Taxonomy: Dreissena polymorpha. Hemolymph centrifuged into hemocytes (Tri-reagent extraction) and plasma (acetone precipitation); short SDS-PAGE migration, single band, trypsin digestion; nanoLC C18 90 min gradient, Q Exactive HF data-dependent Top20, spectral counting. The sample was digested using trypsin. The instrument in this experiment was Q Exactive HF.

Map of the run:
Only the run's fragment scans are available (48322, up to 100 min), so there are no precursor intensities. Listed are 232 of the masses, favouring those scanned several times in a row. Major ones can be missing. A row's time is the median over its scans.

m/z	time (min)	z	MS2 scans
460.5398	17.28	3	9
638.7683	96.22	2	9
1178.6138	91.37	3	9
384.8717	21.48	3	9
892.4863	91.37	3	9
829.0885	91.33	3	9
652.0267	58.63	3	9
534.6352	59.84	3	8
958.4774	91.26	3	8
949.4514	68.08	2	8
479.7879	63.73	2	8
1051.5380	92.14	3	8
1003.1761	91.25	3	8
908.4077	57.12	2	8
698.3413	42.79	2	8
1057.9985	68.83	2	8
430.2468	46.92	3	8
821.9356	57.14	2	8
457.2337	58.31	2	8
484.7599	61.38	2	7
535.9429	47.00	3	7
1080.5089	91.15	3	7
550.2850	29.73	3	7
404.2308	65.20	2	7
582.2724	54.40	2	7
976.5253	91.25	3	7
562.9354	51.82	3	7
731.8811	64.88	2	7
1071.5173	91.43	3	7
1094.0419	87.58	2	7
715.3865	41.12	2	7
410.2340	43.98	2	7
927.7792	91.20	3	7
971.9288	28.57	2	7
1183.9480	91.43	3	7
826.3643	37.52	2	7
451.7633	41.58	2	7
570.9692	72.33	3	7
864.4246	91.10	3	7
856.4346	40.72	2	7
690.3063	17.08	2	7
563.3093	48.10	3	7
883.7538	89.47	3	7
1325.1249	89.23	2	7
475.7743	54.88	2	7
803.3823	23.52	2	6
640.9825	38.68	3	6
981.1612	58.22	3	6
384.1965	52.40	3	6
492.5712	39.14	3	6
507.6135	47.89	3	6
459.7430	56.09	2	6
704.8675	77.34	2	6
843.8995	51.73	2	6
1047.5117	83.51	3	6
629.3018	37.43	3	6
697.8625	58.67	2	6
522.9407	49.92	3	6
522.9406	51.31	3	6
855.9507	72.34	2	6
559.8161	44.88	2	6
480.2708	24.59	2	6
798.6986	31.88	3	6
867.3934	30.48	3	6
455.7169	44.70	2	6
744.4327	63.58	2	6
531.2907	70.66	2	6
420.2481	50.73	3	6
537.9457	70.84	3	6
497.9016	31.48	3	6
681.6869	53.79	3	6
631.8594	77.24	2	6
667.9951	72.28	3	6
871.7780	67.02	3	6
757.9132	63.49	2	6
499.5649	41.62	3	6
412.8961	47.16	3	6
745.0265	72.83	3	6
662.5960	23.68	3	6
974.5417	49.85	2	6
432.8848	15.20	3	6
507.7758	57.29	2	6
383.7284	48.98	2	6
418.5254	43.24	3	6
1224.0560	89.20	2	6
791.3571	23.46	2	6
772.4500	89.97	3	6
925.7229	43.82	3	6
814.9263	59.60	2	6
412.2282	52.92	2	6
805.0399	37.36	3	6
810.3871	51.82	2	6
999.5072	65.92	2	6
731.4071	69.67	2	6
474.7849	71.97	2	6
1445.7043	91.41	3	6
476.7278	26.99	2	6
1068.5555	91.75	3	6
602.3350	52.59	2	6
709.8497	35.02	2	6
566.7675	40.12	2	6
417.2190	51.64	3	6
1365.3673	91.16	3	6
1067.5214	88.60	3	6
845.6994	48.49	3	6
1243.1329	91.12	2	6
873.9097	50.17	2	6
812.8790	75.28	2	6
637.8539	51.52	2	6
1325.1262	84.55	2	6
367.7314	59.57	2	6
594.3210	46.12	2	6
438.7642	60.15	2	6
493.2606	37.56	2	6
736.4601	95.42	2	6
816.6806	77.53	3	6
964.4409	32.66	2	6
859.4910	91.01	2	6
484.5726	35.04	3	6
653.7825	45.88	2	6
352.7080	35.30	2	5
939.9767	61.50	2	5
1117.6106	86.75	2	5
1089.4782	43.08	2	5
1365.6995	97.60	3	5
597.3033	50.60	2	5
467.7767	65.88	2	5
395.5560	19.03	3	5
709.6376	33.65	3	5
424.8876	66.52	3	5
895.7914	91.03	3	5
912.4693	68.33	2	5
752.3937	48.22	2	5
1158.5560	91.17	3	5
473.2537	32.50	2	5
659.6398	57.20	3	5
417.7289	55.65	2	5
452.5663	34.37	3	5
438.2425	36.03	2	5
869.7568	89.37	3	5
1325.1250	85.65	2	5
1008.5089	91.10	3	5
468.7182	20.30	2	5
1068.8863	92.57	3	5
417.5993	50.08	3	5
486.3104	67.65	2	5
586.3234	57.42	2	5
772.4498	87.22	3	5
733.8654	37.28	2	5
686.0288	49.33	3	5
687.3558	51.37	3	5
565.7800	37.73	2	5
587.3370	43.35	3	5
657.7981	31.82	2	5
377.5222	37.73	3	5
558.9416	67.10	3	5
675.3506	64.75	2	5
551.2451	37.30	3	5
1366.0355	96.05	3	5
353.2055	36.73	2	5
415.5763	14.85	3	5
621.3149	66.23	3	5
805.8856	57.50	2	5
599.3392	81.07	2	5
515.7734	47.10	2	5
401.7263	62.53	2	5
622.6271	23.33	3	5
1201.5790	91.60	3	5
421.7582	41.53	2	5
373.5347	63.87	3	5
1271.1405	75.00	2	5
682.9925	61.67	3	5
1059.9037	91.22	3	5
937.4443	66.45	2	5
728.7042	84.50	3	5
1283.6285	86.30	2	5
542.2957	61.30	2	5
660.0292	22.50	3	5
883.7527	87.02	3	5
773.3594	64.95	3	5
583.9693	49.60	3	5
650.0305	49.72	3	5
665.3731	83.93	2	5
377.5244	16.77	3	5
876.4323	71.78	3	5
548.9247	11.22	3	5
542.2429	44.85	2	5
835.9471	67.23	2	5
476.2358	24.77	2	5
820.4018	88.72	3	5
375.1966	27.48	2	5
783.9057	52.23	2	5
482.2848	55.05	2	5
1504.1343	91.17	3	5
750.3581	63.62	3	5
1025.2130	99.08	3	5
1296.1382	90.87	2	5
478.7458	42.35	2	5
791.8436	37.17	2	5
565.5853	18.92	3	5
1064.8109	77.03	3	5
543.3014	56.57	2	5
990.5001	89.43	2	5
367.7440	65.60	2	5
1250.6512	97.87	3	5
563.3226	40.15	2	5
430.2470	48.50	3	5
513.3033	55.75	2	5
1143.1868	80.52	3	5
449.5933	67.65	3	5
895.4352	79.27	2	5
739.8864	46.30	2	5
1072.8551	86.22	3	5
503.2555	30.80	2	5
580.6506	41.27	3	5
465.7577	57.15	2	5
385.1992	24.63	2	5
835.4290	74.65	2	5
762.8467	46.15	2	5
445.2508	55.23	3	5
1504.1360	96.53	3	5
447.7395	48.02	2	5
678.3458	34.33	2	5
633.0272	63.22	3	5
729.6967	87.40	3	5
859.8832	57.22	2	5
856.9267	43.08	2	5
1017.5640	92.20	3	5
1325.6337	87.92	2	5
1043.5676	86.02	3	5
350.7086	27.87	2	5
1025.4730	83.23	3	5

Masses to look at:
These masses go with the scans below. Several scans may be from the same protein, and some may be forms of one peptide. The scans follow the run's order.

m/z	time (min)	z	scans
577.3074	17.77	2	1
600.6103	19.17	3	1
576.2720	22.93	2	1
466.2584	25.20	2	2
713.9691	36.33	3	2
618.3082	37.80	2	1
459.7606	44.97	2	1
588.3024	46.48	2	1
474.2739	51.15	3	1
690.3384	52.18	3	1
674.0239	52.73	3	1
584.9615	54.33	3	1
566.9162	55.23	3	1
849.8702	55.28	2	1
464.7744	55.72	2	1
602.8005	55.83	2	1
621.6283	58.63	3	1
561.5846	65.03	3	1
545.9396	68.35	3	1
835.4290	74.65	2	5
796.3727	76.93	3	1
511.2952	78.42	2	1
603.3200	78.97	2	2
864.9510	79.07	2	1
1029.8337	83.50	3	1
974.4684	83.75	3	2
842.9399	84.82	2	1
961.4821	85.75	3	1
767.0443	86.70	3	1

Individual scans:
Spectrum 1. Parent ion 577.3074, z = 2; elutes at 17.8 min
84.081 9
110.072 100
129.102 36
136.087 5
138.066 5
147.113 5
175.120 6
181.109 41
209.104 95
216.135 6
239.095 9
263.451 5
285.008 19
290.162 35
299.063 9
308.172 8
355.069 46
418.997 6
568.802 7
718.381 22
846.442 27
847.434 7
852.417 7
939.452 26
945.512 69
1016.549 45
Assignment: HAVQTSANLGR
Certainty: 95%
Close rivals: nothing close
Protein: Choice-of-anchor I domain-containing protein (DPMN_067010, A0A9D4BSH6)
Ions assigned:
84.081 9 ?
110.072 100 imm(H)
129.102 36 ?
136.087 5 ?
138.066 5 ?
147.113 5 ?
175.120 6 y1
181.109 41 a2
209.104 95 b2
216.135 6 ?
239.095 9 ?
263.451 5 ?
285.008 19 ?
290.162 35 b3-H2O
299.063 9 ?
308.172 8 b3
355.069 46 ?
418.997 6 ?
568.802 7 ?
718.381 22 y7
846.442 27 y8
847.434 7 ?
852.417 7 ?
939.452 26 ?
945.512 69 y9
1016.549 45 y10

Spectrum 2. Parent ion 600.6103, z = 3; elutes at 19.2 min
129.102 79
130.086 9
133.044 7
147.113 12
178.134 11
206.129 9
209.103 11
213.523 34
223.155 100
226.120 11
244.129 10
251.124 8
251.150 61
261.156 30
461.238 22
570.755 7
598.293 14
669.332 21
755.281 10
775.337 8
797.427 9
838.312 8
Assignment: HLGGC(+57.02)DDTFKAHAENK
Certainty: 99%
Close rivals: nothing close
Protein: Uncharacterized protein (DPMN_121039, A0A9D4JP42)
Ions assigned:
129.102 79 y1-H2O
130.086 9 y1-NH3
133.044 7 imm(C(cam))
147.113 12 y1
178.134 11 ?
206.129 9 ?
209.103 11 int AH
213.523 34 ?
223.155 100 a2
226.120 11 ?
244.129 10 y2-NH3
251.124 8 ?
251.150 61 b2
261.156 30 y2
461.238 22 y4
570.755 7 ?
598.293 14 y5
669.332 21 y6
755.281 10 b7
775.337 8 y14++
797.427 9 y7
838.312 8 b8-H2O

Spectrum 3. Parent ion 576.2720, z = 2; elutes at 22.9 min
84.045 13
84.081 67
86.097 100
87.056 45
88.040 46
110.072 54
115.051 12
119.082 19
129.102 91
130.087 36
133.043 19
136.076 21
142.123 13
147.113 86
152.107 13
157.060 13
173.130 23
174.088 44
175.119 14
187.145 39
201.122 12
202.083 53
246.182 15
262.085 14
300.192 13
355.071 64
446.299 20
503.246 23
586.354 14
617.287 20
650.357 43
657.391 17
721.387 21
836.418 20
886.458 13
Assignment: NSNDAGM(+15.99)SIVK
Certainty: 99%
Close rivals: nothing close
Protein: NTR domain-containing protein (DPMN_153652, A0A9D4FQB4)
Ions assigned:
84.045 13 ?
84.081 67 imm(K-NH3)
86.097 100 imm(L/I)
87.056 45 a1
88.040 46 imm(D)
110.072 54 ?
115.051 12 ?
119.082 19 ?
129.102 91 y1-H2O
130.087 36 y1-NH3
133.043 19 ?
136.076 21 ?
142.123 13 ?
147.113 86 y1
152.107 13 ?
157.060 13 ?
173.130 23 int SI-CO
174.088 44 a2
175.119 14 ?
187.145 39 ?
201.122 12 int SI
202.083 53 b2
246.182 15 y2
262.085 14 ?
300.192 13 int SIV
355.071 64 ?
446.299 20 y4
503.246 23 ?
586.354 14 y6-CH4SO
617.287 20 ?
650.357 43 y6
657.391 17 y7-CH4SO
721.387 21 y7
836.418 20 y8
886.458 13 ?

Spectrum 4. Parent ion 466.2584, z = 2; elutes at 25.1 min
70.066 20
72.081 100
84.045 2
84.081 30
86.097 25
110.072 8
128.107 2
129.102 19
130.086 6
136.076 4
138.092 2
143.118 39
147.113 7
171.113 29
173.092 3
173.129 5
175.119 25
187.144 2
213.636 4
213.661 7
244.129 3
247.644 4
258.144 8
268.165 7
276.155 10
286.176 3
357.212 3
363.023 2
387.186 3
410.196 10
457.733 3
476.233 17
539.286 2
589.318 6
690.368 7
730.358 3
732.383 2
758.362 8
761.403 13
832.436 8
Assignment: VAATIAEEK
Certainty: 99%
Close rivals: nothing close
Protein: Xylose isomerase (DPMN_174955, A0A9D4E6C1)
Ions assigned:
70.066 20 ?
72.081 100 imm(V)
84.045 2 imm(E-H2O)
84.081 30 imm(K-NH3)
86.097 25 imm(L/I)
110.072 8 ?
128.107 2 ?
129.102 19 y1-H2O
130.086 6 y1-NH3
136.076 4 ?
138.092 2 ?
143.118 39 a2
147.113 7 y1
171.113 29 b2
173.092 3 int AT
173.129 5 ?
175.119 25 ?
187.144 2 ?
213.636 4 ?
213.661 7 ?
244.129 3 int AAT
247.644 4 ?
258.144 8 y2-H2O
268.165 7 int ATI-H2O
276.155 10 y2
286.176 3 int ATI
357.212 3 int AATI
363.023 2 ?
387.186 3 y3-H2O
410.196 10 ?
457.733 3 ?
476.233 17 y4
539.286 2 ?
589.318 6 y5
690.368 7 y6
730.358 3 ?
732.383 2 ?
758.362 8 ?
761.403 13 y7
832.436 8 y8

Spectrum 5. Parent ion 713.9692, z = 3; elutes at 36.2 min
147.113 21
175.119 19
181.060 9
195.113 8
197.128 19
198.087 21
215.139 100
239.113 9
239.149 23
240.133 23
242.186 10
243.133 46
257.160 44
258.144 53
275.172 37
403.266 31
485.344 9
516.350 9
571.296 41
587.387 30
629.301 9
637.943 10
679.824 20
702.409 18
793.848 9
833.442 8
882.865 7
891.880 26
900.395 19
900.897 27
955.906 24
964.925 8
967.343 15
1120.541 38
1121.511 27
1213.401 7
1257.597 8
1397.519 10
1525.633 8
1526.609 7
Assignment: no confident match

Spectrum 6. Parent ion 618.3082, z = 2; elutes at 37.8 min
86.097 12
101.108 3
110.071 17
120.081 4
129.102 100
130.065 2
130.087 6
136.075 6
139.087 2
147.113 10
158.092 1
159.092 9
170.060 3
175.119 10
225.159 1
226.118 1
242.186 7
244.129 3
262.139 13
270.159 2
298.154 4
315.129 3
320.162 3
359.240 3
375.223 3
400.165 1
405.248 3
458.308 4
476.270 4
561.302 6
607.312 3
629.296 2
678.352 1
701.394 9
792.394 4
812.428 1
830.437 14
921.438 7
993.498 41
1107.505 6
Assignment: KWENAMTIDK
Certainty: 99%
Close rivals: nothing close
Protein: alpha-L-fucosidase (DPMN_005268, A0A9D4MPY1)
Ions assigned:
86.097 12 imm(L/I)
101.108 3 a1
110.071 17 ?
120.081 4 ?
129.102 100 y1-H2O
130.065 2 ?
130.087 6 y1-NH3
136.075 6 ?
139.087 2 ?
147.113 10 y1
158.092 1 ?
159.092 9 imm(W)
170.060 3 ?
175.119 10 ?
225.159 1 ?
226.118 1 ?
242.186 7 ?
244.129 3 y2-H2O
262.139 13 y2
270.159 2 ?
298.154 4 b2-NH3
315.129 3 int ENA
320.162 3 ?
359.240 3 ?
375.223 3 y3
400.165 1 ?
405.248 3 ?
458.308 4 ?
476.270 4 y4
561.302 6 ?
607.312 3 y5
629.296 2 b5
678.352 1 y6
701.394 9 ?
792.394 4 y7
812.428 1 ?
830.437 14 ?
921.438 7 y8
993.498 41 ?
1107.505 6 y9

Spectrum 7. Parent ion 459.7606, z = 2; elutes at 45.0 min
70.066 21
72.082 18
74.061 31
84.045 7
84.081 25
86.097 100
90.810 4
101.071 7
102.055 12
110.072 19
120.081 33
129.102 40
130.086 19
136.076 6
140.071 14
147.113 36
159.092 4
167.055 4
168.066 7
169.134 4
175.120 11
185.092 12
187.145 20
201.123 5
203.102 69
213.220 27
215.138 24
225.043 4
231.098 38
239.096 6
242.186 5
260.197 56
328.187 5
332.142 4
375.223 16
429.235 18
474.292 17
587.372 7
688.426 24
Assignment: TETIVDIK
Certainty: 99%
Close rivals: nothing close
Protein: Choice-of-anchor I domain-containing protein (DPMN_067010, A0A9D4BSH6)
Ions assigned:
70.066 21 ?
72.082 18 imm(V)
74.061 31 a1
84.045 7 imm(E-H2O)
84.081 25 imm(K-NH3)
86.097 100 imm(L/I)
90.810 4 ?
101.071 7 ?
102.055 12 imm(E)
110.072 19 ?
120.081 33 ?
129.102 40 y1-H2O
130.086 19 y1-NH3
136.076 6 ?
140.071 14 ?
147.113 36 y1
159.092 4 ?
167.055 4 ?
168.066 7 ?
169.134 4 ?
175.120 11 ?
185.092 12 ?
187.145 20 int TI-CO
201.123 5 ?
203.102 69 a2
213.220 27 ?
215.138 24 int TI
225.043 4 ?
231.098 38 b2
239.096 6 ?
242.186 5 y2-H2O
260.197 56 y2
328.187 5 int IVD
332.142 4 b3
375.223 16 y3
429.235 18 int TIVD
474.292 17 y4
587.372 7 y5
688.426 24 y6

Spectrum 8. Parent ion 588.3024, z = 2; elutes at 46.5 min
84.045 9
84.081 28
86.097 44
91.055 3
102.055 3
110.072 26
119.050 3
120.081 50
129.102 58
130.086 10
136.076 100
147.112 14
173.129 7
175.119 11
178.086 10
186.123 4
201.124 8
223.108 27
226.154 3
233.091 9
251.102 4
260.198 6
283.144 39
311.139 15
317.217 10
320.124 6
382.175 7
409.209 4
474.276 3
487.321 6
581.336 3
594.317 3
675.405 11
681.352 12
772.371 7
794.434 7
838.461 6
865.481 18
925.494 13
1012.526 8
Assignment: YSSYSTGIGLK
Certainty: 99%
Close rivals: nothing close
Protein: Xylose isomerase (DPMN_174955, A0A9D4E6C1)
Ions assigned:
84.045 9 ?
84.081 28 imm(K-NH3)
86.097 44 imm(L/I)
91.055 3 ?
102.055 3 ?
110.072 26 ?
119.050 3 ?
120.081 50 ?
129.102 58 y1-H2O
130.086 10 y1-NH3
136.076 100 imm(Y)
147.112 14 y1
173.129 7 ?
175.119 11 ?
178.086 10 ?
186.123 4 ?
201.124 8 ?
223.108 27 a2
226.154 3 ?
233.091 9 b2-H2O
251.102 4 b2
260.198 6 y2
283.144 39 ?
311.139 15 ?
317.217 10 y3
320.124 6 b3-H2O
382.175 7 ?
409.209 4 ?
474.276 3 ?
487.321 6 y5
581.336 3 ?
594.317 3 ?
675.405 11 y7
681.352 12 ?
772.371 7 ?
794.434 7 ?
838.461 6 y8
865.481 18 ?
925.494 13 y9
1012.526 8 y10

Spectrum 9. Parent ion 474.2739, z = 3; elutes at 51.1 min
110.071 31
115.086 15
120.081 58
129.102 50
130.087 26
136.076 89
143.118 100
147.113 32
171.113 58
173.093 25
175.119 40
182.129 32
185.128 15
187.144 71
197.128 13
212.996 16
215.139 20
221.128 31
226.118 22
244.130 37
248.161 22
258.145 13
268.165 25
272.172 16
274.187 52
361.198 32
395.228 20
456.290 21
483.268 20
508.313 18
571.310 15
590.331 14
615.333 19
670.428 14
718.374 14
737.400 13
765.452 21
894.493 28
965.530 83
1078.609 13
Against scan 4, the neutral mass is about 489.30 Da heavier. Recurring here: that scan's b2 and y1. Moved by the same mass: that scan's y2 to 765.45 (y6 here), y4 to 965.53 (y8 here), y5 to 1078.61 (y9 here).
Assignment: VAATIAEEKLFTK
Certainty: 99%
Close rivals: nothing close
Protein: Xylose isomerase (DPMN_174955, A0A9D4E6C1)
Ions assigned:
110.071 31 ?
115.086 15 ?
120.081 58 imm(F)
129.102 50 y1-H2O
130.087 26 y1-NH3
136.076 89 ?
143.118 100 a2
147.113 32 y1
171.113 58 b2
173.093 25 int AT
175.119 40 ?
182.129 32 ?
185.128 15 int IA
187.144 71 int TI-CO
197.128 13 int TI-H2O
212.996 16 ?
215.139 20 int TI
221.128 31 ?
226.118 22 int AAT-H2O
244.130 37 int AAT
248.161 22 y2
258.145 13 int EK
268.165 25 ?
272.172 16 ?
274.187 52 ?
361.198 32 ?
395.228 20 y3
456.290 21 ?
483.268 20 y8++
508.313 18 y4
571.310 15 ?
590.331 14 y10++
615.333 19 ?
670.428 14 ?
718.374 14 ?
737.400 13 ?
765.452 21 y6
894.493 28 y7
965.530 83 y8
1078.609 13 y9

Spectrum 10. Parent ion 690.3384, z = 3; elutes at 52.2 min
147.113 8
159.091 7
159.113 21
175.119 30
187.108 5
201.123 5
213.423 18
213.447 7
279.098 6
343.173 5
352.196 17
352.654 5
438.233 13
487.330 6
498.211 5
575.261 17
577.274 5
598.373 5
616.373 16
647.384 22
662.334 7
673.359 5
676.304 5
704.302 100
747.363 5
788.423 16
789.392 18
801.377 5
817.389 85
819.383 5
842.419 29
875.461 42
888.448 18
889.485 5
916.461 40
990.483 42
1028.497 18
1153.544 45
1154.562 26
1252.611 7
Assignment: RADTMELVYDSGDEIARK
Certainty: 99%
Close rivals: nothing close
Protein: Choice-of-anchor I domain-containing protein (DPMN_067010, A0A9D4BSH6)
Ions assigned:
147.113 8 y1
159.091 7 ?
159.113 21 ?
175.119 30 ?
187.108 5 ?
201.123 5 ?
213.423 18 ?
213.447 7 ?
279.098 6 int YD
343.173 5 b3
352.196 17 ?
352.654 5 b6++
438.233 13 y8++
487.330 6 y4
498.211 5 ?
575.261 17 b5
577.274 5 y10++
598.373 5 y5-H2O
616.373 16 y5
647.384 22 ?
662.334 7 ?
673.359 5 ?
676.304 5 a6
704.302 100 b6
747.363 5 ?
788.423 16 y7
789.392 18 a7
801.377 5 ?
817.389 85 b7
819.383 5 ?
842.419 29 ?
875.461 42 y8
888.448 18 ?
889.485 5 ?
916.461 40 b8
990.483 42 y9
1028.497 18 ?
1153.544 45 y10
1154.562 26 ?
1252.611 7 y11

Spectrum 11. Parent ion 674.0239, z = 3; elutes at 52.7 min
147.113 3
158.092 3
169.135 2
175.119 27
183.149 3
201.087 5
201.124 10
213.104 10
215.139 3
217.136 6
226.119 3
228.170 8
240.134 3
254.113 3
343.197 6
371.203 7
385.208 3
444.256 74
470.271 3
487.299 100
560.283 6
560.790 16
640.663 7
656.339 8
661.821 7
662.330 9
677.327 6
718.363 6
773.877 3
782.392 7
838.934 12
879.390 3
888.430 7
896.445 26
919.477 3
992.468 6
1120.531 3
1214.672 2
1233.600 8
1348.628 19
Assignment: VKDLQLSDLYERDPATR at M+1
Certainty: 99%
Close rivals: nothing close
Protein: Choice-of-anchor I domain-containing protein (DPMN_067010, A0A9D4BSH6)
Ions assigned:
147.113 3 ?
158.092 3 y1-NH3
169.135 2 ?
175.119 27 y1
183.149 3 ?
201.087 5 ?
201.124 10 int LS
213.104 10 ?
215.139 3 ?
217.136 6 ?
226.119 3 ?
228.170 8 b2
240.134 3 ?
254.113 3 ?
343.197 6 b3
371.203 7 ?
385.208 3 ?
444.256 74 y4
470.271 3 ?
487.299 100 ?
560.283 6 ?
560.790 16 y9++
640.663 7 y16+++
656.339 8 ?
661.821 7 y11++
662.330 9 ?
677.327 6 ?
718.363 6 y12++
773.877 3 y13-NH3++
782.392 7 y13++
838.934 12 y14++
879.390 3 ?
888.430 7 ?
896.445 26 y15++
919.477 3 ?
992.468 6 ?
1120.531 3 ?
1214.672 2 ?
1233.600 8 ?
1348.628 19 ?

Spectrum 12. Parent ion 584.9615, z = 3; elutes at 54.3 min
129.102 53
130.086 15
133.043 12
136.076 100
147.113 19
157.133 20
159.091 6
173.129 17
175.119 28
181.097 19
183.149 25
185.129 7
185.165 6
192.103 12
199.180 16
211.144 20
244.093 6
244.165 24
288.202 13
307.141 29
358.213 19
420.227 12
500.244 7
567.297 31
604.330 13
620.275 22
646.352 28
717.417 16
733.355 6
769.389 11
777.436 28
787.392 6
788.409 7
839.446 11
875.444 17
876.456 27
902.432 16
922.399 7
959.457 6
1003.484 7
Assignment: KM(+15.99)TDQINEPIFLC(+57.02)K
Certainty: 99%
Close rivals: nothing close
Protein: Asparagine--tRNA ligase, cytoplasmic (DPMN_115453, A0A9D4QSH3)
Ions assigned:
129.102 53 y1-H2O
130.086 15 y1-NH3
133.043 12 imm(C(cam))
136.076 100 ?
147.113 19 y1
157.133 20 ?
159.091 6 ?
173.129 17 ?
175.119 28 ?
181.097 19 ?
183.149 25 ?
185.129 7 ?
185.165 6 ?
192.103 12 ?
199.180 16 ?
211.144 20 ?
244.093 6 ?
244.165 24 ?
288.202 13 ?
307.141 29 y2
358.213 19 int PIF
420.227 12 y3
500.244 7 ?
567.297 31 y4
604.330 13 ?
620.275 22 b5
646.352 28 ?
717.417 16 ?
733.355 6 b6
769.389 11 ?
777.436 28 y6
787.392 6 ?
788.409 7 ?
839.446 11 ?
875.444 17 ?
876.456 27 ?
902.432 16 ?
922.399 7 ?
959.457 6 ?
1003.484 7 y8-NH3

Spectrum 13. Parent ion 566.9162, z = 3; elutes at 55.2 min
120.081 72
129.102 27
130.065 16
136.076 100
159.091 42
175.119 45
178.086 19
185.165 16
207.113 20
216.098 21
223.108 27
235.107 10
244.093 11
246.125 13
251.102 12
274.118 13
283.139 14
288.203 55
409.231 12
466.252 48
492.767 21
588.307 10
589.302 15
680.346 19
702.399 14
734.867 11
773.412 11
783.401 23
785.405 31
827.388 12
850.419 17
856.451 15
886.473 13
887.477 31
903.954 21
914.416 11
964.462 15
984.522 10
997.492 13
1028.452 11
Assignment: YSFSWNSM(+15.99)DVGPHR
Certainty: 99%
Close rivals: nothing close
Protein: alpha-L-fucosidase (DPMN_005268, A0A9D4MPY1)
Ions assigned:
120.081 72 imm(F)
129.102 27 ?
130.065 16 ?
136.076 100 imm(Y)
159.091 42 imm(W)
175.119 45 y1
178.086 19 ?
185.165 16 ?
207.113 20 int SF-CO
216.098 21 ?
223.108 27 a2
235.107 10 int SF
244.093 11 ?
246.125 13 int SW-CO
251.102 12 b2
274.118 13 int SW
283.139 14 ?
288.203 55 ?
409.231 12 y3
466.252 48 y4
492.767 21 ?
588.307 10 ?
589.302 15 ?
680.346 19 y6
702.399 14 ?
734.867 11 ?
773.412 11 ?
783.401 23 ?
785.405 31 ?
827.388 12 y7
850.419 17 y8-CH4SO
856.451 15 ?
886.473 13 ?
887.477 31 ?
903.954 21 ?
914.416 11 y8
964.462 15 y9-CH4SO
984.522 10 ?
997.492 13 ?
1028.452 11 y9

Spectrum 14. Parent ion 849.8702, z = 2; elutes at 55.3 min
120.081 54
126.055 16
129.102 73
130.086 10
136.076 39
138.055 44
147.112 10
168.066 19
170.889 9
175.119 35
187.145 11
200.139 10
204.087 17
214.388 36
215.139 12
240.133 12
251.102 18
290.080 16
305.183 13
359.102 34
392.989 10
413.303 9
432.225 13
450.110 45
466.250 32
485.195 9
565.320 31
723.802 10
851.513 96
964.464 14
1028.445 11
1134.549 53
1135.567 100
The same neutral mass as scan 13, in a different charge state and at about the same time. Recurring here: scan 13's b2, y1, y4 and y9.
Assignment: YSFSWNSM(+15.99)DVGPHR
Certainty: 90%
Close rivals: nothing close
Protein: alpha-L-fucosidase (DPMN_005268, A0A9D4MPY1)
Ions assigned:
120.081 54 imm(F)
126.055 16 ?
129.102 73 ?
130.086 10 ?
136.076 39 imm(Y)
138.055 44 ?
147.112 10 ?
168.066 19 ?
170.889 9 ?
175.119 35 y1
187.145 11 ?
200.139 10 ?
204.087 17 ?
214.388 36 ?
215.139 12 ?
240.133 12 ?
251.102 18 b2
290.080 16 ?
305.183 13 ?
359.102 34 ?
392.989 10 ?
413.303 9 ?
432.225 13 ?
450.110 45 ?
466.250 32 y4
485.195 9 b4
565.320 31 y5
723.802 10 ?
851.513 96 ?
964.464 14 ?
1028.445 11 y9
1134.549 53 ?
1135.567 100 ?

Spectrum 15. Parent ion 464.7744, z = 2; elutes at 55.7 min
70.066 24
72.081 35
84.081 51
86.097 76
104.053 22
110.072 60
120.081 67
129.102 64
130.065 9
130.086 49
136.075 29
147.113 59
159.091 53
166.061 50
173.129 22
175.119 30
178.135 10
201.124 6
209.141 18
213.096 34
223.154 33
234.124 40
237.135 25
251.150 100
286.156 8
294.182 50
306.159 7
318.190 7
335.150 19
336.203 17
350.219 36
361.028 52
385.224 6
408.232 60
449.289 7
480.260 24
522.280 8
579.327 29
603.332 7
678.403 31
Assignment: LHVVWFK
Certainty: 99%
Close rivals: nothing close
Protein: Uncharacterized protein (DPMN_167923, A0A9D4F1M3)
Ions assigned:
70.066 24 ?
72.081 35 imm(V)
84.081 51 imm(K-NH3)
86.097 76 imm(L/I)
104.053 22 ?
110.072 60 imm(H)
120.081 67 imm(F)
129.102 64 y1-H2O
130.065 9 ?
130.086 49 y1-NH3
136.075 29 ?
147.113 59 y1
159.091 53 imm(W)
166.061 50 ?
173.129 22 ?
175.119 30 ?
178.135 10 ?
201.124 6 ?
209.141 18 int HV-CO
213.096 34 ?
223.154 33 a2
234.124 40 ?
237.135 25 int HV
251.150 100 b2
286.156 8 int VW
294.182 50 y2
306.159 7 ?
318.190 7 b5++
335.150 19 ?
336.203 17 int HVV
350.219 36 b3
361.028 52 ?
385.224 6 int VVW
408.232 60 y6++
449.289 7 b4
480.260 24 y3
522.280 8 int HVVW
579.327 29 y4
603.332 7 ?
678.403 31 y5

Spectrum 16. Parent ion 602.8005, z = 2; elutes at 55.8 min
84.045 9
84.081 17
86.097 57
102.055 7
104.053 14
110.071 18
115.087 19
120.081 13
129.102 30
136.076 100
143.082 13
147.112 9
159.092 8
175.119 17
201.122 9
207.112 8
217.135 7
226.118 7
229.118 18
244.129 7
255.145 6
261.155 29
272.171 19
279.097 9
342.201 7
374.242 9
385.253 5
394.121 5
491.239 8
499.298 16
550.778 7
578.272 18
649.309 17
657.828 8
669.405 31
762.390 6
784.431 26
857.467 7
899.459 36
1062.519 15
Assignment: AAYDDGLNLPR
Certainty: 99%
Close rivals: nothing close
Protein: Peroxidase (DPMN_172079, A0A9D4E1L0)
Ions assigned:
84.045 9 ?
84.081 17 ?
86.097 57 imm(L/I)
102.055 7 ?
104.053 14 ?
110.071 18 ?
115.087 19 a2
120.081 13 ?
129.102 30 ?
136.076 100 imm(Y)
143.082 13 b2
147.112 9 ?
159.092 8 ?
175.119 17 y1
201.122 9 ?
207.112 8 ?
217.135 7 ?
226.118 7 ?
229.118 18 ?
244.129 7 ?
255.145 6 y2-NH3
261.155 29 ?
272.171 19 y2
279.097 9 int YD
342.201 7 ?
374.242 9 ?
385.253 5 y3
394.121 5 int YDD
491.239 8 ?
499.298 16 y4
550.778 7 ?
578.272 18 ?
649.309 17 ?
657.828 8 ?
669.405 31 y6
762.390 6 ?
784.431 26 y7
857.467 7 ?
899.459 36 y8
1062.519 15 y9

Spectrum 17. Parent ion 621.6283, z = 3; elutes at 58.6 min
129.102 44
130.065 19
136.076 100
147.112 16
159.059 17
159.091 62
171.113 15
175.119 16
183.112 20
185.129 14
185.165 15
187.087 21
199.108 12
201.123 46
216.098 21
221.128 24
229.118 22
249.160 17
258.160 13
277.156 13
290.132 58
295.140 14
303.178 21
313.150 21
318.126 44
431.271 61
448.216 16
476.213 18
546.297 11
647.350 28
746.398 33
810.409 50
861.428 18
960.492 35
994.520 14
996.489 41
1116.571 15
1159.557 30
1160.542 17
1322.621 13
Assignment: IDPTNYYWYTDQRK
Certainty: 99%
Close rivals: nothing close
Protein: Asparagine--tRNA ligase, cytoplasmic (DPMN_115453, A0A9D4QSH3)
Ions assigned:
129.102 44 y1-H2O
130.065 19 ?
136.076 100 imm(Y)
147.112 16 y1
159.059 17 ?
159.091 62 imm(W)
171.113 15 int PT-CO
175.119 16 ?
183.112 20 ?
185.129 14 ?
185.165 15 ?
187.087 21 ?
199.108 12 int PT
201.123 46 a2
216.098 21 int TN
221.128 24 ?
229.118 22 b2
249.160 17 ?
258.160 13 ?
277.156 13 ?
290.132 58 ?
295.140 14 int PTN-H2O
303.178 21 ?
313.150 21 int PTN
318.126 44 ?
431.271 61 y3
448.216 16 ?
476.213 18 int PTNY
546.297 11 y4
647.350 28 y5
746.398 33 ?
810.409 50 y6
861.428 18 ?
960.492 35 ?
994.520 14 ?
996.489 41 y7
1116.571 15 ?
1159.557 30 y8
1160.542 17 ?
1322.621 13 y9

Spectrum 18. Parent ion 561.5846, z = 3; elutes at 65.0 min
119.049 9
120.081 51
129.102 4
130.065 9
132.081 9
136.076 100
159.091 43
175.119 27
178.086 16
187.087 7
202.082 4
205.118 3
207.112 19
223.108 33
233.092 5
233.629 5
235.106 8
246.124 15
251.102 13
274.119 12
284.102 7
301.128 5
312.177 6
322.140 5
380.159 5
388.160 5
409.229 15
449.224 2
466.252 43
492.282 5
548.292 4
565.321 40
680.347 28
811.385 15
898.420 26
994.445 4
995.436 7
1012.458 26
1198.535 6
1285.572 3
Compared with scan 14, the neutral mass is about 15.99 Da lighter. Recurring here: that scan's b2, y1, y4 and y5. Moved by the same mass: scan 14's y9 to 1012.46.
Assignment: YSFSWNSMDVGPHR
Certainty: 99%
Close rivals: nothing close
Protein: alpha-L-fucosidase (DPMN_005268, A0A9D4MPY1)
Ions assigned:
119.049 9 ?
120.081 51 imm(F)
129.102 4 ?
130.065 9 ?
132.081 9 ?
136.076 100 imm(Y)
159.091 43 imm(W)
175.119 27 y1
178.086 16 ?
187.087 7 ?
202.082 4 int NS
205.118 3 y3++
207.112 19 int SF-CO
223.108 33 a2
233.092 5 b2-H2O
233.629 5 y4++
235.106 8 int SF
246.124 15 int SW-CO
251.102 13 b2
274.119 12 int SW
284.102 7 ?
301.128 5 int WN
312.177 6 y2
322.140 5 int SFS
380.159 5 b3-H2O
388.160 5 int SWN
409.229 15 y3
449.224 2 y4-NH3
466.252 43 y4
492.282 5 ?
548.292 4 y5-NH3
565.321 40 y5
680.347 28 y6
811.385 15 y7
898.420 26 y8
994.445 4 y9-H2O
995.436 7 y9-NH3
1012.458 26 y9
1198.535 6 y10
1285.572 3 y11

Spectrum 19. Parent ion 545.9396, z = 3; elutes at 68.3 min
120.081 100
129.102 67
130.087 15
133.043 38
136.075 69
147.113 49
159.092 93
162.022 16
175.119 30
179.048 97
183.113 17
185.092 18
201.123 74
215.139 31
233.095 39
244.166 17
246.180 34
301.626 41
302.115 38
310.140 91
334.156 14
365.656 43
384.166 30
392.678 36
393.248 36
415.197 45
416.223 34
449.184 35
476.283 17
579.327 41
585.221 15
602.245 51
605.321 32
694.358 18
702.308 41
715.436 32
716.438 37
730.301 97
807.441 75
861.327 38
Assignment: C(+57.02)NRGNQVLDWFVK
Certainty: 99%
Close rivals: nothing close
Protein: Granulins domain-containing protein (DPMN_059675, A0A9D4C4F7)
Ions assigned:
120.081 100 imm(F)
129.102 67 y1-H2O
130.087 15 y1-NH3
133.043 38 a1
136.075 69 ?
147.113 49 y1
159.092 93 imm(W)
162.022 16 ?
175.119 30 ?
179.048 97 ?
183.113 17 ?
185.092 18 ?
201.123 74 ?
215.139 31 ?
233.095 39 ?
244.166 17 ?
246.180 34 y2
301.626 41 b5++
302.115 38 int DW
310.140 91 ?
334.156 14 int WF
365.656 43 b6++
384.166 30 ?
392.678 36 ?
393.248 36 y3
415.197 45 b7++
416.223 34 ?
449.184 35 int DWF
476.283 17 ?
579.327 41 y4
585.221 15 b5-NH3
602.245 51 b5
605.321 32 ?
694.358 18 y5
702.308 41 a6
715.436 32 ?
716.438 37 ?
730.301 97 b6
807.441 75 y6
861.327 38 ?

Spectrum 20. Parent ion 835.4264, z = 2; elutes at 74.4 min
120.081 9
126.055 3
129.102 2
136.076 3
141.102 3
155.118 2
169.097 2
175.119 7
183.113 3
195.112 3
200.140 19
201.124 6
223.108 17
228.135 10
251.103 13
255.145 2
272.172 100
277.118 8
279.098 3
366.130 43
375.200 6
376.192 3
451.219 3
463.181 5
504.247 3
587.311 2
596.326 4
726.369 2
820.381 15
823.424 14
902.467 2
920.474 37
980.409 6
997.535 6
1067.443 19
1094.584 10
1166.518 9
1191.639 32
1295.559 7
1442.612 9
Assignment: SYDIPPPALELSDPR
Certainty: 99%
Close rivals: nothing close
Protein: Phosphoglycerate mutase (DPMN_164016, A0A9D4ESX3)
Ions assigned:
120.081 9 ?
126.055 3 ?
129.102 2 ?
136.076 3 imm(Y)
141.102 3 int PA-CO
155.118 2 ?
169.097 2 int PA
175.119 7 y1
183.113 3 int LS-H2O
195.112 3 int PP
200.140 19 ?
201.124 6 int LS
223.108 17 a2
228.135 10 ?
251.103 13 b2
255.145 2 y2-NH3
272.172 100 y2
277.118 8 ?
279.098 3 int YD
366.130 43 b3
375.200 6 ?
376.192 3 ?
451.219 3 ?
463.181 5 ?
504.247 3 ?
587.311 2 y5
596.326 4 y11++
726.369 2 ?
820.381 15 ?
823.424 14 ?
902.467 2 ?
920.474 37 ?
980.409 6 ?
997.535 6 y9
1067.443 19 ?
1094.584 10 y10
1166.518 9 ?
1191.639 32 y11
1295.559 7 ?
1442.612 9 ?

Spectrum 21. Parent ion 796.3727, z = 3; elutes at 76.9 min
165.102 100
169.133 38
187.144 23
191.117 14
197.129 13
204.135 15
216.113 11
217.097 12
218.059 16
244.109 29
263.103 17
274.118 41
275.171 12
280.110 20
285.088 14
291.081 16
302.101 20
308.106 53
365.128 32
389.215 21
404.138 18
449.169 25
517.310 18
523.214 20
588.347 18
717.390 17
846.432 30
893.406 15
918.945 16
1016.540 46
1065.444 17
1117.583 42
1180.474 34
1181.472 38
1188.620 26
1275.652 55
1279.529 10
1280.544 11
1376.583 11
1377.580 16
Assignment: FC(+57.02)GWFDADLSATGLEEAKNAGK
Certainty: 99%
Close rivals: nothing close
Protein: Phosphoglycerate mutase (DPMN_164016, A0A9D4ESX3)
Ions assigned:
165.102 100 ?
169.133 38 ?
187.144 23 ?
191.117 14 ?
197.129 13 ?
204.135 15 y2
216.113 11 int GW-CO
217.097 12 ?
218.059 16 int C(+57.02)G
244.109 29 int GW
263.103 17 int FD
274.118 41 ?
275.171 12 y3
280.110 20 a2
285.088 14 ?
291.081 16 ?
302.101 20 ?
308.106 53 b2
365.128 32 b3
389.215 21 y4
404.138 18 int C(+57.02)GW
449.169 25 int FDAD
517.310 18 y5
523.214 20 ?
588.347 18 y6
717.390 17 y7
846.432 30 y8
893.406 15 ?
918.945 16 y18++
1016.540 46 y10
1065.444 17 ?
1117.583 42 y11
1180.474 34 ?
1181.472 38 b10-H2O
1188.620 26 y12
1275.652 55 y13
1279.529 10 ?
1280.544 11 ?
1376.583 11 ?
1377.580 16 ?

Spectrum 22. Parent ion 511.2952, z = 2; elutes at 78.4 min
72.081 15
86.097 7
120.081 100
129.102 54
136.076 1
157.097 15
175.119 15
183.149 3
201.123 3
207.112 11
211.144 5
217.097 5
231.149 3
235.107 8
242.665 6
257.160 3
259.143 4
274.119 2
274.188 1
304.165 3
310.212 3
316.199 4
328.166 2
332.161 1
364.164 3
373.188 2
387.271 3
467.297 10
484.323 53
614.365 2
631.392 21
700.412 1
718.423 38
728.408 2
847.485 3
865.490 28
Assignment: GVFSFPLVR
Certainty: 99%
Close rivals: nothing close
Protein: Granulins domain-containing protein (DPMN_059675, A0A9D4C4F7)
Ions assigned:
72.081 15 imm(V)
86.097 7 imm(L/I)
120.081 100 imm(F)
129.102 54 a2
136.076 1 ?
157.097 15 b2
175.119 15 y1
183.149 3 int PL-CO
201.123 3 ?
207.112 11 int FS-CO
211.144 5 int PL
217.097 5 int FS-H2O
231.149 3 ?
235.107 8 int FS
242.665 6 y4++
257.160 3 y2-NH3
259.143 4 ?
274.119 2 ?
274.188 1 y2
304.165 3 b3
310.212 3 int PLV
316.199 4 y5++
328.166 2 ?
332.161 1 int SFP
364.164 3 ?
373.188 2 b4-H2O
387.271 3 y3
467.297 10 y4-NH3
484.323 53 y4
614.365 2 y5-NH3
631.392 21 y5
700.412 1 y6-H2O
718.423 38 y6
728.408 2 ?
847.485 3 ?
865.490 28 y7

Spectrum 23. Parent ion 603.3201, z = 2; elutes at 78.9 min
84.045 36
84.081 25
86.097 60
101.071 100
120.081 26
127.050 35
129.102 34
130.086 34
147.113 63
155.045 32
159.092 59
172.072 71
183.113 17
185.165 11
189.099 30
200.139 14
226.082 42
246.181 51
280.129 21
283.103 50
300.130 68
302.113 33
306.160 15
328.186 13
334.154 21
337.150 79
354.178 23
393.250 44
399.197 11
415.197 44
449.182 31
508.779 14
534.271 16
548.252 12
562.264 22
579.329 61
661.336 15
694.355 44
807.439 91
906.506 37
Against scan 19, this peptide measures about 430.17 Da lighter. The peaks in common include scan 19's y1, y2, y3, y4, y5 and y6. Moved by the same mass: that scan's b5 to 172.07 (b2 here), b6 to 300.13 (b3 here).
Assignment: GNQVLDWFVK
Certainty: 99%
Close rivals: nothing close
Protein: Granulins domain-containing protein (DPMN_059675, A0A9D4C4F7)
Ions assigned:
84.045 36 imm(Q-NH3)
84.081 25 imm(K-NH3)
86.097 60 imm(L/I)
101.071 100 imm(Q)
120.081 26 imm(F)
127.050 35 ?
129.102 34 y1-H2O
130.086 34 y1-NH3
147.113 63 y1
155.045 32 b2-NH3
159.092 59 imm(W)
172.072 71 b2
183.113 17 ?
185.165 11 ?
189.099 30 ?
200.139 14 ?
226.082 42 ?
246.181 51 y2
280.129 21 ?
283.103 50 b3-NH3
300.130 68 b3
302.113 33 int DW
306.160 15 int WF-CO
328.186 13 int VLD
334.154 21 int WF
337.150 79 ?
354.178 23 ?
393.250 44 y3
399.197 11 b4
415.197 44 int LDW
449.182 31 int DWF
508.779 14 y8-H2O++
534.271 16 ?
548.252 12 int DWFV
562.264 22 int LDWF
579.329 61 y4
661.336 15 ?
694.355 44 y5
807.439 91 y6
906.506 37 y7

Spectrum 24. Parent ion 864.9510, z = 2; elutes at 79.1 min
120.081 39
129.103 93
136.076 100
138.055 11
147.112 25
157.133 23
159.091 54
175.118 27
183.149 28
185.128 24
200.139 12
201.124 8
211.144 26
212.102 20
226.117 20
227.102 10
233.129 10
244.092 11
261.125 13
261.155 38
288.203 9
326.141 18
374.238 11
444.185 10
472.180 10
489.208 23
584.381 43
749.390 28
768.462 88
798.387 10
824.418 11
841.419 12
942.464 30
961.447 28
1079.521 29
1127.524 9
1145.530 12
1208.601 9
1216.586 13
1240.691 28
Assignment: YPNNPLFDPSPLLNK
Certainty: 99%
Close rivals: nothing close
Protein: Hydroxyacyl-coenzyme A dehydrogenase, mitochondrial (DPMN_035721, A0A9D4RN86)
Ions assigned:
120.081 39 imm(F)
129.103 93 y1-H2O
136.076 100 imm(Y)
138.055 11 ?
147.112 25 y1
157.133 23 ?
159.091 54 ?
175.118 27 ?
183.149 28 int PL-CO
185.128 24 ?
200.139 12 ?
201.124 8 ?
211.144 26 int PL
212.102 20 int PN
226.117 20 ?
227.102 10 ?
233.129 10 a2
244.092 11 ?
261.125 13 b2
261.155 38 y2
288.203 9 ?
326.141 18 ?
374.238 11 y3
444.185 10 ?
472.180 10 b4-NH3
489.208 23 b4
584.381 43 y5
749.390 28 ?
768.462 88 y7
798.387 10 ?
824.418 11 ?
841.419 12 ?
942.464 30 ?
961.447 28 b8
1079.521 29 ?
1127.524 9 b10-H2O
1145.530 12 b10
1208.601 9 ?
1216.586 13 ?
1240.691 28 y11

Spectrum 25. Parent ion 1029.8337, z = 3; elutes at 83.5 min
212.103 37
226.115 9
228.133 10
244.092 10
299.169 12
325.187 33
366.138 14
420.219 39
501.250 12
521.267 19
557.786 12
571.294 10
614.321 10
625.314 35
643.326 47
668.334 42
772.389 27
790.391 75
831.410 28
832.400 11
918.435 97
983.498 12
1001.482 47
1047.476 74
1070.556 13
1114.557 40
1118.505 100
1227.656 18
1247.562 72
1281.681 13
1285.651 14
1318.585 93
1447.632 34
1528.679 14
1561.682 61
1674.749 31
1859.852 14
Assignment: GFTHTVFPNLLGQLNEAEAESYFTSASR at M+1
Certainty: 98%
Close rivals: nothing close
Protein: FZ domain-containing protein (DPMN_073531, A0A9D4HB66)
Ions assigned:
212.103 37 int PN
226.115 9 ?
228.133 10 int NL
244.092 10 int NE
299.169 12 int LGQ
325.187 33 int PNL
366.138 14 ?
420.219 39 y4
501.250 12 b9++
521.267 19 y5
557.786 12 b10++
571.294 10 ?
614.321 10 b11++
625.314 35 b6-H2O
643.326 47 b6
668.334 42 y6
772.389 27 b7-H2O
790.391 75 b7
831.410 28 y7
832.400 11 ?
918.435 97 y8
983.498 12 ?
1001.482 47 b9
1047.476 74 y9
1070.556 13 ?
1114.557 40 b10
1118.505 100 y10
1227.656 18 b11
1247.562 72 y11
1281.681 13 ?
1285.651 14 ?
1318.585 93 y12
1447.632 34 y13
1528.679 14 ?
1561.682 61 y14
1674.749 31 y15
1859.852 14 y17

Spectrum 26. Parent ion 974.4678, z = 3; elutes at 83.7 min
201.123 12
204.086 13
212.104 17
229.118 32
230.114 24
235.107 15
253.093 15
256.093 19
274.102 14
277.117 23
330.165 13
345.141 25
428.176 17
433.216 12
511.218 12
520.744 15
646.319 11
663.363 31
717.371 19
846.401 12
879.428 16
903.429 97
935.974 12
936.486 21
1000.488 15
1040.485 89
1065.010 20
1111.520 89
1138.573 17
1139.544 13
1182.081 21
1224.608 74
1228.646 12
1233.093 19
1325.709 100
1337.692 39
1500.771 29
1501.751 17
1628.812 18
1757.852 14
Assignment: IDTGATSFEELEQYILAHGEANVNSGR
Certainty: 99%
Close rivals: nothing close
Protein: Xylose isomerase (DPMN_174955, A0A9D4E6C1)
Ions assigned:
201.123 12 a2
204.086 13 ?
212.104 17 int TGA-H2O
229.118 32 b2
230.114 24 int TGA
235.107 15 int SF
253.093 15 ?
256.093 19 int DTG-H2O
274.102 14 int DTG
277.117 23 int FE
330.165 13 b3
345.141 25 int DTGA
428.176 17 ?
433.216 12 y4
511.218 12 ?
520.744 15 y10++
646.319 11 y6
663.363 31 ?
717.371 19 y7
846.401 12 y8
879.428 16 y16++
903.429 97 y9
935.974 12 y17++
936.486 21 ?
1000.488 15 y18++
1040.485 89 y10
1065.010 20 y19++
1111.520 89 y11
1138.573 17 ?
1139.544 13 ?
1182.081 21 y21++
1224.608 74 y12
1228.646 12 ?
1233.093 19 ?
1325.709 100 ?
1337.692 39 y13
1500.771 29 y14
1501.751 17 ?
1628.812 18 y15
1757.852 14 y16

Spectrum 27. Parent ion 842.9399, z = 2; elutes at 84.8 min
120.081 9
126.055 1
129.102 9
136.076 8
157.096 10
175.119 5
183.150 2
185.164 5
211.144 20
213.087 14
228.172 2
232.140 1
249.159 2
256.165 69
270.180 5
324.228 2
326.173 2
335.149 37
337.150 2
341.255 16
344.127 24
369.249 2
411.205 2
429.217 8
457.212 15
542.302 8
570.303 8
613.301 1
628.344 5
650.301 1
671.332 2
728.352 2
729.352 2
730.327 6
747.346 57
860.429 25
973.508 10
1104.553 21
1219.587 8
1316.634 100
Assignment: VGVIPDMILPLSDC(+57.02)R
Certainty: 99%
Close rivals: nothing close
Protein: Choice-of-anchor I domain-containing protein (DPMN_067010, A0A9D4BSH6)
Ions assigned:
120.081 9 ?
126.055 1 ?
129.102 9 a2
136.076 8 ?
157.096 10 b2
175.119 5 y1
183.150 2 int IP-CO
185.164 5 ?
211.144 20 int IP
213.087 14 int PD
228.172 2 a3
232.140 1 ?
249.159 2 ?
256.165 69 b3
270.180 5 int GVI
324.228 2 int ILP
326.173 2 int IPD
335.149 37 y2
337.150 2 ?
341.255 16 a4
344.127 24 int PDM
369.249 2 b4
411.205 2 ?
429.217 8 ?
457.212 15 int IPDM
542.302 8 ?
570.303 8 ?
613.301 1 ?
628.344 5 ?
650.301 1 ?
671.332 2 ?
728.352 2 ?
729.352 2 ?
730.327 6 ?
747.346 57 y6
860.429 25 y7
973.508 10 y8
1104.553 21 y9
1219.587 8 y10
1316.634 100 y11

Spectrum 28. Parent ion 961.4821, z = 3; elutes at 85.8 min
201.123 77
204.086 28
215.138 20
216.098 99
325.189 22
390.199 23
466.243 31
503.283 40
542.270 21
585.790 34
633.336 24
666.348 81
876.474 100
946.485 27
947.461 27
Assignment: TNIHFGLYHSLFEWFNPIYLQDK
Certainty: 90%
Close rivals: nothing close
Protein: alpha-L-fucosidase (DPMN_005268, A0A9D4MPY1)
Ions assigned:
201.123 77 int SL
204.086 28 ?
215.138 20 ?
216.098 99 b2
325.189 22 int NPI
390.199 23 y3
466.243 31 b4
503.283 40 y4
542.270 21 b9++
585.790 34 b10++
633.336 24 ?
666.348 81 y5
876.474 100 y7
946.485 27 b8
947.461 27 ?

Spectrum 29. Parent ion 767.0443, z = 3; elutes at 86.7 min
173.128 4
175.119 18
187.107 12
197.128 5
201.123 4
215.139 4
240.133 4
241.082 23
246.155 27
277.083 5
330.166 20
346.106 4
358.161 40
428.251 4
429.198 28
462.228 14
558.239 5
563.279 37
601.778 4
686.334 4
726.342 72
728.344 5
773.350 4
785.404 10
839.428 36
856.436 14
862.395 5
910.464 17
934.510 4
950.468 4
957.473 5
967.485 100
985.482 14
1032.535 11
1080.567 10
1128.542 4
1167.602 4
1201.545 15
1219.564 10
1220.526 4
Assignment: (+42.01)-TDVAEKVAEM(+15.99)SLGALYTSEAR
Certainty: 99%
Close rivals: nothing close
Protein: Asparagine--tRNA ligase, cytoplasmic (DPMN_115453, A0A9D4QSH3)
Ions assigned:
173.128 4 int SL-CO
175.119 18 y1
187.107 12 ?
197.128 5 ?
201.123 4 int SL
215.139 4 ?
240.133 4 ?
241.082 23 b2-H2O
246.155 27 y2
277.083 5 int EM(+15.99)
330.166 20 a3
346.106 4 ?
358.161 40 b3
428.251 4 int VAEK
429.198 28 b4
462.228 14 y4
558.239 5 b5
563.279 37 y5
601.778 4 ?
686.334 4 b6
726.342 72 y6
728.344 5 ?
773.350 4 ?
785.404 10 b7
839.428 36 y7
856.436 14 b8
862.395 5 ?
910.464 17 y8
934.510 4 ?
950.468 4 ?
957.473 5 ?
967.485 100 y9
985.482 14 b9
1032.535 11 ?
1080.567 10 y10
1128.542 4 ?
1167.602 4 y11
1201.545 15 b11-H2O
1219.564 10 ?
1220.526 4 ?

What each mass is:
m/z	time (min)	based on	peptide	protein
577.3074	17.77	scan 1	HAVQTSANLGR	Choice-of-anchor I domain-containing protein (A0A9D4BSH6)
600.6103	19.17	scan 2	HLGGC(+57.02)DDTFKAHAENK	Uncharacterized protein (A0A9D4JP42)
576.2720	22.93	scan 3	NSNDAGM(+15.99)SIVK	NTR domain-containing protein (A0A9D4FQB4)
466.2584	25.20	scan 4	VAATIAEEK	Xylose isomerase (A0A9D4E6C1)
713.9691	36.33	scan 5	no label	-
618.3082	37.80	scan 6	KWENAMTIDK	alpha-L-fucosidase (A0A9D4MPY1)
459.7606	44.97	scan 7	TETIVDIK	Choice-of-anchor I domain-containing protein (A0A9D4BSH6)
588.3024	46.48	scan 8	YSSYSTGIGLK	Xylose isomerase (A0A9D4E6C1)
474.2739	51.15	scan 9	VAATIAEEKLFTK	Xylose isomerase (A0A9D4E6C1)
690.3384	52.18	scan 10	RADTMELVYDSGDEIARK	Choice-of-anchor I domain-containing protein (A0A9D4BSH6)
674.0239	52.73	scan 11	VKDLQLSDLYERDPATR at M+1	Choice-of-anchor I domain-containing protein (A0A9D4BSH6)
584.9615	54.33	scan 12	KM(+15.99)TDQINEPIFLC(+57.02)K	Asparagine--tRNA ligase, cytoplasmic (A0A9D4QSH3)
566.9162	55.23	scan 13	YSFSWNSM(+15.99)DVGPHR	alpha-L-fucosidase (A0A9D4MPY1)
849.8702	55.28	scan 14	YSFSWNSM(+15.99)DVGPHR	alpha-L-fucosidase (A0A9D4MPY1)
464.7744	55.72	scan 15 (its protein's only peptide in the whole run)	LHVVWFK	Uncharacterized protein (A0A9D4F1M3) (rests on one peptide)
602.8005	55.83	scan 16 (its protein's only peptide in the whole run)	AAYDDGLNLPR	Peroxidase (A0A9D4E1L0) (rests on one peptide)
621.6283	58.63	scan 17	IDPTNYYWYTDQRK	Asparagine--tRNA ligase, cytoplasmic (A0A9D4QSH3)
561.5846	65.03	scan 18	YSFSWNSMDVGPHR	alpha-L-fucosidase (A0A9D4MPY1)
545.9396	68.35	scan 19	C(+57.02)NRGNQVLDWFVK	Granulins domain-containing protein (A0A9D4C4F7)
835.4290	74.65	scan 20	SYDIPPPALELSDPR	Phosphoglycerate mutase (A0A9D4ESX3)
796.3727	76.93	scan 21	FC(+57.02)GWFDADLSATGLEEAKNAGK	Phosphoglycerate mutase (A0A9D4ESX3)
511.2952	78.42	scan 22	GVFSFPLVR	Granulins domain-containing protein (A0A9D4C4F7)
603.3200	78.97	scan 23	GNQVLDWFVK	Granulins domain-containing protein (A0A9D4C4F7)
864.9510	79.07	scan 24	YPNNPLFDPSPLLNK	Hydroxyacyl-coenzyme A dehydrogenase, mitochondrial (A0A9D4RN86)
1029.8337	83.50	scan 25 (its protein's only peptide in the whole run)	GFTHTVFPNLLGQLNEAEAESYFTSASR at M+1	FZ domain-containing protein (A0A9D4HB66) (rests on one peptide)
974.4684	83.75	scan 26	IDTGATSFEELEQYILAHGEANVNSGR	Xylose isomerase (A0A9D4E6C1)
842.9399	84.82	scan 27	VGVIPDMILPLSDC(+57.02)R	Choice-of-anchor I domain-containing protein (A0A9D4BSH6)
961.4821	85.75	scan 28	TNIHFGLYHSLFEWFNPIYLQDK	alpha-L-fucosidase (A0A9D4MPY1)
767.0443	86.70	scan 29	(+42.01)-TDVAEKVAEM(+15.99)SLGALYTSEAR	Asparagine--tRNA ligase, cytoplasmic (A0A9D4QSH3)

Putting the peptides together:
- Scans 1, 7, 10, 11 and 27: 5 peptides of Choice-of-anchor I domain-containing protein (DPMN_067010, A0A9D4BSH6). These scans cover residues 128-142, 248-255, 323-350 and 381-398 of its 545 residues.
- Scans 4, 8, 9 and 26: 4 peptides of Xylose isomerase (DPMN_174955, A0A9D4E6C1). These scans cover residues 135-147 and 153-190 of its 202 residues.
- Scans 6, 13, 14, 18 and 28: 3 peptides of alpha-L-fucosidase (DPMN_005268, A0A9D4MPY1). These scans cover residues 121-134, 148-170 and 265-274 of its 302 residues.
- Scans 12, 17 and 29: 3 peptides of Asparagine--tRNA ligase, cytoplasmic (DPMN_115453, A0A9D4QSH3). These scans cover residues 2-22, 435-448 and 503-516 of its 557 residues.
- Scans 19, 22 and 23: 3 peptides of Granulins domain-containing protein (DPMN_059675, A0A9D4C4F7). These scans cover residues 200-212 and 1982-1990 of its 2107 residues.
- Scans 20 and 21: 2 peptides of Phosphoglycerate mutase (DPMN_164016, A0A9D4ESX3). These scans cover residues 23-44 and 119-133 of its 251 residues.